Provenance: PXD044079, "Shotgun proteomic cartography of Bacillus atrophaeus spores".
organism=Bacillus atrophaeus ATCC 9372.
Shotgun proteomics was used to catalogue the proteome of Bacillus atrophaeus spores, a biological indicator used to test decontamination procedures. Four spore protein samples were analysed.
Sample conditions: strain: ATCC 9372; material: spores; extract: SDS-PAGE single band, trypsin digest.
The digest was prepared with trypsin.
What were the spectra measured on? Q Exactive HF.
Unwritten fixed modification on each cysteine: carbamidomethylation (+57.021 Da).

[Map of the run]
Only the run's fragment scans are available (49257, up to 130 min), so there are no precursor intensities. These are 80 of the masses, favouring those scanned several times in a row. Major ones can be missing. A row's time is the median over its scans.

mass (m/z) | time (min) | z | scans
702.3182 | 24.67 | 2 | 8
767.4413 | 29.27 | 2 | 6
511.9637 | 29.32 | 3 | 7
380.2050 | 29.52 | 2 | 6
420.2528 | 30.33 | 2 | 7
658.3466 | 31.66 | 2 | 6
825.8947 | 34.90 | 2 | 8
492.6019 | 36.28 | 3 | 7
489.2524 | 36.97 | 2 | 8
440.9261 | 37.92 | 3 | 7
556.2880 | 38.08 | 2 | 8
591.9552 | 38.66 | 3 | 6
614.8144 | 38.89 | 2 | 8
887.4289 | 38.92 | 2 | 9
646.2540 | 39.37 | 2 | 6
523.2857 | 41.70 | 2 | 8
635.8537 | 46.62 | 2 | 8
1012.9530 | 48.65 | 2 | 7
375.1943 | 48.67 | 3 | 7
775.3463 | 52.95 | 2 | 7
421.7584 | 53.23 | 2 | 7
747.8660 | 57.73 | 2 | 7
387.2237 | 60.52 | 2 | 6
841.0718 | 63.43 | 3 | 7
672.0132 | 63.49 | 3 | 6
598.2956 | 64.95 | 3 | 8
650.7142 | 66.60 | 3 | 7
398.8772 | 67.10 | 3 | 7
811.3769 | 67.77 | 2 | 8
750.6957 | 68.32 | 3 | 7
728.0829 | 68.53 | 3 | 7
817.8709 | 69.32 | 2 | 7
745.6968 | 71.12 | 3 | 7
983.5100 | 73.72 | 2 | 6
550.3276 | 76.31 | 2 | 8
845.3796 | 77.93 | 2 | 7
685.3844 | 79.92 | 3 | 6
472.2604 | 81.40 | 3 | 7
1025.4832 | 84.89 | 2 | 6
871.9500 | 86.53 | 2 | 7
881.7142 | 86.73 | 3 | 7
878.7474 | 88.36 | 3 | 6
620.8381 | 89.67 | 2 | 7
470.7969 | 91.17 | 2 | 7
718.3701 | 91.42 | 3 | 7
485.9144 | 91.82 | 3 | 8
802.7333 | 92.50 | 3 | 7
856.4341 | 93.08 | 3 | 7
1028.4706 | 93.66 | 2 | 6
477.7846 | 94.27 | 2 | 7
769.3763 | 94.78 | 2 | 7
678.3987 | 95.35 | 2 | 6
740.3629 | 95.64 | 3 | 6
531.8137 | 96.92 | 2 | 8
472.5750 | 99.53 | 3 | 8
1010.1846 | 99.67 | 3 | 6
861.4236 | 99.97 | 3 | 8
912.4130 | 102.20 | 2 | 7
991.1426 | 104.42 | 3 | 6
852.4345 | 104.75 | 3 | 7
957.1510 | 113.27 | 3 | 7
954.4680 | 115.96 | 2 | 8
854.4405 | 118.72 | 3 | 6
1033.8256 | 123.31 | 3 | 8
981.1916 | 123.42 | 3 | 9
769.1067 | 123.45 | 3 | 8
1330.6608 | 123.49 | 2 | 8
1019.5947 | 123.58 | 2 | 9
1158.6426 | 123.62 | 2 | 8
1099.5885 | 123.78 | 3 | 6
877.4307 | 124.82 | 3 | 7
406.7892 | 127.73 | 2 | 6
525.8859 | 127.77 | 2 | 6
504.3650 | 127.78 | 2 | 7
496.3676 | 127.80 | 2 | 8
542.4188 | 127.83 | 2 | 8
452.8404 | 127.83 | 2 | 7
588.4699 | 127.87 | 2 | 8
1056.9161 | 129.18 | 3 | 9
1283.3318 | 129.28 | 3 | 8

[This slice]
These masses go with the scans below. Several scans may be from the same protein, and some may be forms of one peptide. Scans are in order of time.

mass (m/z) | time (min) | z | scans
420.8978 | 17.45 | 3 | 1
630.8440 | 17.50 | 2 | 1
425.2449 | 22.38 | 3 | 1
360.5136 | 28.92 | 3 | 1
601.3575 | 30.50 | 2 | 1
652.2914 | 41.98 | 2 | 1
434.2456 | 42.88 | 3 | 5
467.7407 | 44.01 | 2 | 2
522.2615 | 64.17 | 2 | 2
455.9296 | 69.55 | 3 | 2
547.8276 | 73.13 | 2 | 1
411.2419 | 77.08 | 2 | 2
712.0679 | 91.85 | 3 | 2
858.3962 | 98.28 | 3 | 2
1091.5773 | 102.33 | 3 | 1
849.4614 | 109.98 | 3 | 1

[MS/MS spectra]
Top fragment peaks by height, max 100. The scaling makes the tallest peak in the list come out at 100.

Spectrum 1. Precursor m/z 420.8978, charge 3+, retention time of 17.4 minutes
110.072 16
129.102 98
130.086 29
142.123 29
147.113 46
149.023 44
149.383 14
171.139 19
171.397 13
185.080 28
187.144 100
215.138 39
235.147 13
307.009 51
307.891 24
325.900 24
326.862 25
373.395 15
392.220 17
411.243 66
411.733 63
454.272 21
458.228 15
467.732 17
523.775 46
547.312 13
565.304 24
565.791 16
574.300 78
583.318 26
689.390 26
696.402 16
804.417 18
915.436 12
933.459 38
Marked peaks: y1 (147.113), y5 (689.390), y6 (804.417), y7 (933.459), y8^2+ (523.775), y9^2+ (574.300), b2 (215.138), y1-H2O (129.102), y1-NH3 (130.086), y7-H2O^2+ (458.228), y9-NH3^2+ (565.791), a2 (187.144)
ID: ITIEDKREEK
P(correct): 99%
Lower-ranked matches: none found
From: DNA gyrase subunit B (gyrB, A0ABN3ZGD7)

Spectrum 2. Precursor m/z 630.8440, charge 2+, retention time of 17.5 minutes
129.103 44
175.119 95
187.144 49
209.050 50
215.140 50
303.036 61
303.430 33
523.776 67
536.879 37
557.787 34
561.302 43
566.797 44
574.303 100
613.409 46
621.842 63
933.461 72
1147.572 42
Same neutral mass as scan 1, at another charge and at about the same time. The peaks in common include that scan's b2, y7, y8^2+ and y9^2+.
Marked peaks: y4 (561.302), y7 (933.461), y8^2+ (523.776), y9^2+ (574.303), b2 (215.140), b9^2+ (557.787), y1-H2O (129.103), a2 (187.144), prec-H2O^2+ (621.842)
ID: ITIEDKREEK
P(correct): 99%
Lower-ranked matches: none found
From: DNA gyrase subunit B (gyrB, A0ABN3ZGD7)

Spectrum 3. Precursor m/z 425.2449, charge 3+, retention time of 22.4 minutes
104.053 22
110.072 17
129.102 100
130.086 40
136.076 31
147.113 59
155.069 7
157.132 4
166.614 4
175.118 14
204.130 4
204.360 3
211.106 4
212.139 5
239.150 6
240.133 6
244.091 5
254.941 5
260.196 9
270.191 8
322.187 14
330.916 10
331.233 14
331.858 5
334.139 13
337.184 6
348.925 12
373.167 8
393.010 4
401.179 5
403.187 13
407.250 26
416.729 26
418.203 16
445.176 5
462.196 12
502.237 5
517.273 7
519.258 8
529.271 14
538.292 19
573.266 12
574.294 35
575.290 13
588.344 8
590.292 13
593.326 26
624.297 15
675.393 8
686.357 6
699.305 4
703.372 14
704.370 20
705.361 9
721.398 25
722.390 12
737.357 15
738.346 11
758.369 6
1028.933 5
Marked peaks: no ion series assigned
ID: unassigned
Some peaks fit a peptide that may have been co-isolated: LRHMYGVNER (3+), giving y1 (175.118), b2 (270.191), b3 (407.250), y3 (418.203), y4 (517.273), b4 (538.292), y5 (574.294), y6 (737.357)

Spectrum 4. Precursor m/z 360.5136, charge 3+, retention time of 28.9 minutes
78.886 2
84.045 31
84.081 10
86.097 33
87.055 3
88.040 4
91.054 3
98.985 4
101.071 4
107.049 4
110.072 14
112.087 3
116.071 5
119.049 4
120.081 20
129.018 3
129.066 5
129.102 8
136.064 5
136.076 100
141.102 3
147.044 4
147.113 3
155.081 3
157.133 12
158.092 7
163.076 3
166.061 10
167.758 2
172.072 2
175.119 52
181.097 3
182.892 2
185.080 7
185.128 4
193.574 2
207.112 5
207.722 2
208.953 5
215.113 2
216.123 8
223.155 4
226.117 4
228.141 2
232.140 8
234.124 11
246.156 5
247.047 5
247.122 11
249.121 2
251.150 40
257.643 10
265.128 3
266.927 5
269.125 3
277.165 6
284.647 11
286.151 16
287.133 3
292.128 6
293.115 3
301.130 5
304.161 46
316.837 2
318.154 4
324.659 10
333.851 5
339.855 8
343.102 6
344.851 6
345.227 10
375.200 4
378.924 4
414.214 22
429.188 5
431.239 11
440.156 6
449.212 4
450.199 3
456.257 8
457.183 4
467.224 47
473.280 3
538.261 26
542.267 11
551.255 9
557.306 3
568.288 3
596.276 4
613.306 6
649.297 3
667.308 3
Marked peaks: y1 (175.119), y2 (304.161), y3 (467.224), y4 (538.261), b2 (251.150), b3 (414.214), b4 (542.267), b5 (613.306), y1-NH3 (158.092), y2-H2O (286.151), y2-NH3 (287.133), y3-H2O (449.212), y3-NH3 (450.199), y5-NH3 (649.297), y5-H2O^2+ (324.659), b5-NH3 (596.276), a2 (223.155), internal YQ (292.128), internal YE (293.115), internal HY (301.130), internal HYQ (429.188), immonium E-H2O (84.045), immonium L/I (86.097), immonium Q (101.071), immonium H (110.072), immonium R-NH3 (112.087), immonium Y (136.076)
ID: IHYQAYER
P(correct): 99%
Lower-ranked matches: none found
From: DNA gyrase subunit B (gyrB, A0ABN3ZGD7)

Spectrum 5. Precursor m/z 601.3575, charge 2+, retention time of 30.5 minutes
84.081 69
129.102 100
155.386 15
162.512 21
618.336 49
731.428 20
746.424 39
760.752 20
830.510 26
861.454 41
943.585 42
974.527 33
Marked peaks: y6 (618.336), y7 (746.424), y8 (861.454), y9 (974.527), immonium K-NH3 (84.081)
ID: KVIDKGLMAAR
P(correct): 90%
Lower-ranked matches: none found
From: DNA gyrase subunit B (gyrB, A0ABN3ZGD7)

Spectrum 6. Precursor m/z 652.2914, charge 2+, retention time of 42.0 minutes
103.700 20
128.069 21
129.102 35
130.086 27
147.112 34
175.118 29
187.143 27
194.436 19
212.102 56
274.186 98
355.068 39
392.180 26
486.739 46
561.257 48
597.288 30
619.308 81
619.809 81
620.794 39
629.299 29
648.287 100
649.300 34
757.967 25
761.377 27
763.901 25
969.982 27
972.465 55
Marked peaks: y1 (175.118), y2 (274.186), y5 (561.257), y6 (648.287), y7 (761.377), y9 (972.465), y9^2+ (486.739)
ID: ESDPNLSGDDVR
P(correct): 99%
Lower-ranked matches: none found
From: DNA gyrase subunit B (gyrB, A0ABN3ZGD7)

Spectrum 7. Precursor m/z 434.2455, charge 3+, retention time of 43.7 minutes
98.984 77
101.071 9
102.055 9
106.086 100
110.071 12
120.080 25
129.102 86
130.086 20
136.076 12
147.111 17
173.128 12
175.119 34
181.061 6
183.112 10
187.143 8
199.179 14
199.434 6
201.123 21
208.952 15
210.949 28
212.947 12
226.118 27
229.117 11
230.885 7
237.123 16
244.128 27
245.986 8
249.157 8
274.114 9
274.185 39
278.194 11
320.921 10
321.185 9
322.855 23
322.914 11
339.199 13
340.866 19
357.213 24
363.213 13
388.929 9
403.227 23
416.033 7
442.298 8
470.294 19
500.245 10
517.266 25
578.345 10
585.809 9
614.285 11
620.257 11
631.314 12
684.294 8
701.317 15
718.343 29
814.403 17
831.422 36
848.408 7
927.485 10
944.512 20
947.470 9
Marked peaks: y1 (175.119), y2 (274.185), y3 (403.227), y4 (517.266), y5 (631.314), y6 (718.343), y7 (831.422), y8 (944.512), b2 (229.117), b3 (357.213), b4 (470.294), y4-NH3 (500.245), y5-NH3 (614.285), y6-NH3 (701.317), y7-NH3 (814.403), y8-NH3 (927.485), y10-NH3^2+ (585.809), b3-H2O (339.199), a2 (201.123), a4 (442.298), immonium E (102.055)
ID: LDKILSNNEVR
P(correct): 99%
Lower-ranked matches: none found
From: DNA gyrase subunit B (gyrB, A0ABN3ZGD7)

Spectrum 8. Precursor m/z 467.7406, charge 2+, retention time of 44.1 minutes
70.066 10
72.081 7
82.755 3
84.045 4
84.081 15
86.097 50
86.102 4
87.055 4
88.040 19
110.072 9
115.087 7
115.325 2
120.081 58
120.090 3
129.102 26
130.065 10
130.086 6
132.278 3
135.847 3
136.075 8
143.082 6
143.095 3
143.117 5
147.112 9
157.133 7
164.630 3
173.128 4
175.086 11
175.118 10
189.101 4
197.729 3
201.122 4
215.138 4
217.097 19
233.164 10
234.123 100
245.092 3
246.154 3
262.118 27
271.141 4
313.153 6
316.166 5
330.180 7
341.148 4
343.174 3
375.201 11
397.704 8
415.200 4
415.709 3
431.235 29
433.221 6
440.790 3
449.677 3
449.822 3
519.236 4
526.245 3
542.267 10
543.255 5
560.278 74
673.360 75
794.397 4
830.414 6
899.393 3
Marked peaks: y1 (175.118), y2 (246.154), y4 (431.235), y5 (560.278), y6 (673.360), b2 (262.118), b3 (375.201), y3-NH3 (343.174), y5-H2O (542.267), y5-NH3 (543.255), b2-NH3 (245.092), a1 (87.055), a2 (234.123), immonium E-H2O (84.045), immonium L/I (86.097), immonium F (120.081)
ID: NFIEANAR
P(correct): 99%
Lower-ranked matches: none found
From: DNA gyrase subunit B (gyrB, A0ABN3ZGD7)

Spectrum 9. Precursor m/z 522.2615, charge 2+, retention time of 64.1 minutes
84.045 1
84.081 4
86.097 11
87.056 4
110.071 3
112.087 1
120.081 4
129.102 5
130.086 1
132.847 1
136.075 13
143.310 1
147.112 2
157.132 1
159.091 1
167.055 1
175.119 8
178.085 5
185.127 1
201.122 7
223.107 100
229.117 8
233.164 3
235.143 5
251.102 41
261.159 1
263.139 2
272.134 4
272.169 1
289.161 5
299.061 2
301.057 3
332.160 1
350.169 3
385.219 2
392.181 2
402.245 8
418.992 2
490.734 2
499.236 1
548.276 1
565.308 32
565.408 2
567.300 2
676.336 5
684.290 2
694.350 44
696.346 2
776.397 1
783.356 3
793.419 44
Marked peaks: y1 (175.119), y2 (289.161), y3 (402.245), y4 (565.308), y5 (694.350), y6 (793.419), b2 (251.102), b3 (350.169), y2-NH3 (272.134), y3-NH3 (385.219), y4-NH3 (548.276), y5-H2O (676.336), y6-NH3 (776.397), b3-H2O (332.160), a2 (223.107), internal VE-CO (201.122), internal VE (229.117), internal YV-CO (235.143), internal YV (263.139), internal YVE (392.181), immonium E-H2O (84.045), immonium L/I (86.097), immonium N (87.056), immonium R-NH3 (112.087), immonium Y (136.075)
ID: SYVEYLNR
P(correct): 99%
Lower-ranked matches: none found
From: DNA gyrase subunit B (gyrB, A0ABN3ZGD7)

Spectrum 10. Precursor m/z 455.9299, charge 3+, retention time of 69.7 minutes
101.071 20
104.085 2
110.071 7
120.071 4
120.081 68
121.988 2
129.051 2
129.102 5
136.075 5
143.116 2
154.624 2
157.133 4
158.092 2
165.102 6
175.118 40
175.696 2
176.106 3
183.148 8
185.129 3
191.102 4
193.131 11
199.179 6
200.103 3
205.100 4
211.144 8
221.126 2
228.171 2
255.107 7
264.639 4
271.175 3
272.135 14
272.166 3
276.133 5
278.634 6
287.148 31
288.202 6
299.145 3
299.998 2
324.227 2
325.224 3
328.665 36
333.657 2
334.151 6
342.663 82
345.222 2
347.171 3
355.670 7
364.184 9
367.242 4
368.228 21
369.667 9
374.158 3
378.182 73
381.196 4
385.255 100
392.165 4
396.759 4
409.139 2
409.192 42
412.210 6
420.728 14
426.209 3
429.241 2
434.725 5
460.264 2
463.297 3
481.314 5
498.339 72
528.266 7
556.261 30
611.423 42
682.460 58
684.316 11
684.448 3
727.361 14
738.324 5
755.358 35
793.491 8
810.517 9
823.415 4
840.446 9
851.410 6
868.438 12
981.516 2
Marked peaks: y1 (175.118), y2 (288.202), y3 (385.255), y3^2+ (193.131), y4 (498.339), y5 (611.423), y6 (682.460), y7 (810.517), b2 (272.135), b3 (409.192), b3^2+ (205.100), b4 (556.261), b4^2+ (278.634), b5 (684.316), b5^2+ (342.663), b6 (755.358), b6^2+ (378.182), b7 (868.438), b7^2+ (434.725), b8 (981.516), y1-NH3 (158.092), y2-NH3 (271.175), y3-H2O (367.242), y3-NH3 (368.228), y4-NH3 (481.314), y7-NH3 (793.491), b2-NH3 (255.107), b3-NH3 (392.165), b5-H2O^2+ (333.657), b5-NH3^2+ (334.151), b6-NH3 (738.324), b6-NH3^2+ (369.667), b7-NH3 (851.410), b7-NH3^2+ (426.209), a3 (381.196), a4 (528.266), a6 (727.361), a7 (840.446), internal AI-CO (157.133), internal LP-CO (183.148), internal AI (185.129), internal QA (200.103), internal LP (211.144), internal FQ (276.133), internal ILP (324.227), internal FQA (347.171), immonium Q (101.071), immonium H (110.071), immonium F (120.081)
ID: DRHFQAILPLR
P(correct): 99%
Lower-ranked matches: none found
From: DNA gyrase subunit B (gyrB, A0ABN3ZGD7)

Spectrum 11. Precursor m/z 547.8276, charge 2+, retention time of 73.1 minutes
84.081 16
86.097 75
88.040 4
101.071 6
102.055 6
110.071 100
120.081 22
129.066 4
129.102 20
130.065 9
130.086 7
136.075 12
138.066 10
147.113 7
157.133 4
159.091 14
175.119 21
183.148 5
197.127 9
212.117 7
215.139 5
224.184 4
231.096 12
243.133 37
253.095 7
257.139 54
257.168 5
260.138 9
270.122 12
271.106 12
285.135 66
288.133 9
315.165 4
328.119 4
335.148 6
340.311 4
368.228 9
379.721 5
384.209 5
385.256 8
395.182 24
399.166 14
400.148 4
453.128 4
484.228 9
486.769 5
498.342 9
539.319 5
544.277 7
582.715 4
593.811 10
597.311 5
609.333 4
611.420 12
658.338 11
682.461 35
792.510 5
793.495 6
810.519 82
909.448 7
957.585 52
Relative to scan 10, the neutral mass is about 271.13 Da lighter. Shared peaks include that scan's y1, y3, y4, y5, y6 and y7. Moved by the same mass: scan 10's b4 to 285.135 (b2 here), b6 to 484.228 (b4 here), b7 to 597.311 (b5 here).
Marked peaks: y1 (175.119), y3 (385.256), y4 (498.342), y5 (611.420), y6 (682.461), y7 (810.519), y8 (957.585), b2 (285.135), b4 (484.228), b5 (597.311), y3-NH3 (368.228), y7-NH3 (793.495), b3-H2O (395.182), a2 (257.139), prec-NH3^2+ (539.319), immonium L/I (86.097), immonium Q (101.071), immonium H (110.071), immonium F (120.081)
ID: HFQAILPLR
P(correct): 99%
Lower-ranked matches: none found
From: DNA gyrase subunit B (gyrB, A0ABN3ZGD7)

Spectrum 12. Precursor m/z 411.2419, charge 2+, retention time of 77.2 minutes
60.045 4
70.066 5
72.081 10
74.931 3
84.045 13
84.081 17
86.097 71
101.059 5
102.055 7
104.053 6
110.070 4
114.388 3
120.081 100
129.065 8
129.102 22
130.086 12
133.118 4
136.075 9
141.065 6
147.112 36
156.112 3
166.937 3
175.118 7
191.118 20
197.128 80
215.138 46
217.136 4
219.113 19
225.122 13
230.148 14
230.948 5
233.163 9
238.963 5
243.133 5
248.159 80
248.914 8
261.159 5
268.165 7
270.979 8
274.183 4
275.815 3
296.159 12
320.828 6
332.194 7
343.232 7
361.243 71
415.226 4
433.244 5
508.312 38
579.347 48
Marked peaks: y1 (147.112), y2 (248.159), y3 (361.243), y4 (508.312), y5 (579.347), b2 (243.133), y1-H2O (129.102), y1-NH3 (130.086), y2-H2O (230.148), y3-H2O (343.232), b2-H2O (225.122), b3-H2O (296.159), a1 (102.055), a2 (215.138), internal AF-CO (191.118), internal AF (219.113), internal FL-CO (233.163), internal FL (261.159), internal LAF (332.194), internal AFLT (433.244), immonium E-H2O (84.045), immonium K-NH3 (84.081), immonium L/I (86.097), immonium F (120.081)
ID: ELAFLTK
P(correct): 99%
Lower-ranked matches: none found
From: DNA gyrase subunit B (gyrB, A0ABN3ZGD7)

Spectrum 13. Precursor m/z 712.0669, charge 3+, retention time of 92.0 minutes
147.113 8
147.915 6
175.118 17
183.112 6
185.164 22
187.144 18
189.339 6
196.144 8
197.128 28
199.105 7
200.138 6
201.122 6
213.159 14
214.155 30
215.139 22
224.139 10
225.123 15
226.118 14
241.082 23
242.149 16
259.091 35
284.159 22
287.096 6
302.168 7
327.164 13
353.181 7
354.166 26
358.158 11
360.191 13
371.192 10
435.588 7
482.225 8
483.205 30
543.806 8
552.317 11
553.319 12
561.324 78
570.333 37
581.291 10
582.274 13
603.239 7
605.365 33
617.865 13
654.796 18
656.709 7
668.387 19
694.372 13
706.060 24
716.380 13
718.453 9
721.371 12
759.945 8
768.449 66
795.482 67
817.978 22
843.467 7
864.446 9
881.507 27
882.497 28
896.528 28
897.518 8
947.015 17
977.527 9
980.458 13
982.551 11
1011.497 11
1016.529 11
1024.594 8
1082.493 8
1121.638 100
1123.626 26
Marked peaks: y1 (175.118), y5 (570.333), y7 (795.482), y8 (896.528), y9 (1024.594), y10 (1121.638), y10^2+ (561.324), y11^2+ (617.865), y12^2+ (668.387), y14^2+ (768.449), y15^2+ (817.978), y16^2+ (882.497), y17^2+ (947.015), b2 (242.149), b3 (371.192), y10-H2O^2+ (552.317), b2-H2O (224.139), b2-NH3 (225.123), b3-H2O (353.181), b3-NH3 (354.166), b4-H2O (482.225), b4-NH3 (483.205), b5-H2O (581.291), b5-NH3 (582.274), b6-H2O (694.372), a2 (214.155), prec-H2O^3+ (706.060), internal LS-H2O (183.112), internal VL-CO (185.164), internal TL-CO (187.144), internal TL-H2O (197.128), internal TP (199.105), internal LS (201.122), internal VL (213.159), internal TL (215.139), internal PQ (226.118), internal EE-H2O (241.082), internal EE (259.091), internal LST-H2O (284.159), internal LST (302.168), internal PQT (327.164), internal EEV (358.158)
ID: QLEEVLSTLPQTPKPGLQR
P(correct): 99%
Lower-ranked matches: none found
From: DNA gyrase subunit B (gyrB, A0ABN3ZGD7)

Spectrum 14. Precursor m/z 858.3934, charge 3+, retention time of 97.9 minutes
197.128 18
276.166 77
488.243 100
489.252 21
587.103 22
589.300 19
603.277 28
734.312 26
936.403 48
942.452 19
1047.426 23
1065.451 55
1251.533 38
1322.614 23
Marked peaks: y2 (276.166), y4 (488.243), y5 (603.277), y6 (734.312), y8 (936.403), y9 (1065.451), y10 (1251.533), y9-H2O (1047.426)
ID: YKGLGEM(ox)NATQLWETTMDPDTR
P(correct): 90%
Lower-ranked matches: none found
From: DNA gyrase subunit B (gyrB, A0ABN3ZGD7)

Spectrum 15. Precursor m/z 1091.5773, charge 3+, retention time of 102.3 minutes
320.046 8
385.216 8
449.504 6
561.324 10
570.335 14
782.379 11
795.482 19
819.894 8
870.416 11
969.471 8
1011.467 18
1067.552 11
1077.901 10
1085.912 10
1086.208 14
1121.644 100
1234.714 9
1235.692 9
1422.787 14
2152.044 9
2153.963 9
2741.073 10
Compared with scan 13, the neutral mass is about 1138.53 Da heavier. The peaks in common include that scan's y5, y7, y10 and y10^2+.
Marked peaks: y5 (570.335), y7 (795.482), y10 (1121.644), y10^2+ (561.324), y11 (1234.714), y13 (1422.787), b3 (385.216), b6 (782.379), b8 (1011.467), b13^2+ (819.894), b16^2+ (969.471), b18-H2O^2+ (1067.552), prec-NH3^3+ (1085.912)
ID: RVEYAYNDKQLEEVLSTLPQTPKPGLQR
P(correct): 90%
Lower-ranked matches: none found
From: DNA gyrase subunit B (gyrB, A0ABN3ZGD7)

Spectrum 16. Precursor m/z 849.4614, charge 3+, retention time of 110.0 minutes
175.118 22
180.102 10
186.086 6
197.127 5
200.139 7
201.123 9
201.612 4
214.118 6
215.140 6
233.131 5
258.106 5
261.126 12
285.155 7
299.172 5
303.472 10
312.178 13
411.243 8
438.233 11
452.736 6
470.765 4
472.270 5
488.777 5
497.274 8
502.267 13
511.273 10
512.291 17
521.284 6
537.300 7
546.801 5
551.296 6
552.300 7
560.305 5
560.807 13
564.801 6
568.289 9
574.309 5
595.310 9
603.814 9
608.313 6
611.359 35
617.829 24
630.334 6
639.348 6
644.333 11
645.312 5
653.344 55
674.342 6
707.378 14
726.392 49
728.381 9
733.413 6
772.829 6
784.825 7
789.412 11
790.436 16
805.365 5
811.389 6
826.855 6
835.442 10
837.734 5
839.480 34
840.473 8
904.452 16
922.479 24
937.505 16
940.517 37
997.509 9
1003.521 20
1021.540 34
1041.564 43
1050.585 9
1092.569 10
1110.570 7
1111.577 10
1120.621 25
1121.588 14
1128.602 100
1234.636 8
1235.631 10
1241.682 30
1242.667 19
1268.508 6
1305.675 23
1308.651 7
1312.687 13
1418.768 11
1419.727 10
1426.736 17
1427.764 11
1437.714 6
Marked peaks: y1 (175.118), y2 (312.178), y3 (411.243), y4 (512.291), y5 (611.359), y6 (726.392), y7 (839.480), y8 (940.517), y8^2+ (470.765), y9 (1041.564), y9^2+ (521.284), y10 (1128.602), y10^2+ (564.801), y11 (1241.682), b6 (551.296), b7 (608.313), b8 (707.378), b10 (835.442), b11 (922.479), b12 (1021.540), b12^2+ (511.273), b13 (1120.621), b13^2+ (560.807), b14 (1234.636), b14^2+ (617.829), b15 (1305.675), b15^2+ (653.344), b16 (1418.768), y10-H2O (1110.570), y10-NH3 (1111.577), b11-H2O (904.452), b11-H2O^2+ (452.736), b12-H2O (1003.521), b12-H2O^2+ (502.267), b15-H2O^2+ (644.333), internal NA (186.086), internal TL-H2O (197.127), internal LS (201.123), internal VN (214.118), internal TL (215.140), internal VNA (285.155), internal NAL (299.172), b14 13C (1235.631)
ID: VSGGLHGVGASVVNALSTTLDVTVHR
P(correct): 99%
Lower-ranked matches: none found
From: DNA gyrase subunit B (gyrB, A0ABN3ZGD7)

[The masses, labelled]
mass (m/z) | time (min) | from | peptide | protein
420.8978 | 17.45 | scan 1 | ITIEDKREEK | gyrB
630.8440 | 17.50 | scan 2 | ITIEDKREEK | gyrB
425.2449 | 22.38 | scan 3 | unknown | -
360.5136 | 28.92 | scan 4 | IHYQAYER | gyrB
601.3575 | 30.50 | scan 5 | KVIDKGLMAAR | gyrB
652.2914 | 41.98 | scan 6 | ESDPNLSGDDVR | gyrB
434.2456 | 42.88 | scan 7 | LDKILSNNEVR | gyrB
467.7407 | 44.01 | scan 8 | NFIEANAR | gyrB
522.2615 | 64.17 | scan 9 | SYVEYLNR | gyrB
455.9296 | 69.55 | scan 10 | DRHFQAILPLR | gyrB
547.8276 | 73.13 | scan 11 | HFQAILPLR | gyrB
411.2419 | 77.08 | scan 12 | ELAFLTK | gyrB
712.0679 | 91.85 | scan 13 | QLEEVLSTLPQTPKPGLQR | gyrB
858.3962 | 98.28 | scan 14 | YKGLGEM(ox)NATQLWETTMDPDTR | gyrB
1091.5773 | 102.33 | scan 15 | RVEYAYNDKQLEEVLSTLPQTPKPGLQR | gyrB
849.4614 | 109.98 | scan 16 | VSGGLHGVGASVVNALSTTLDVTVHR | gyrB

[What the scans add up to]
- Scans 1, 2, 4, 5, 6, 7, 8, 9, 10, 11, 12, 13, 14, 15 and 16: 14 peptides of DNA gyrase subunit B (gyrB, A0ABN3ZGD7). These scans cover residues 113-138, 142-149, 195-201, 205-214, 228-235, 309-320, 374-384, 441-451, 462-472, 545-594 and 624-631 of its 638 residues.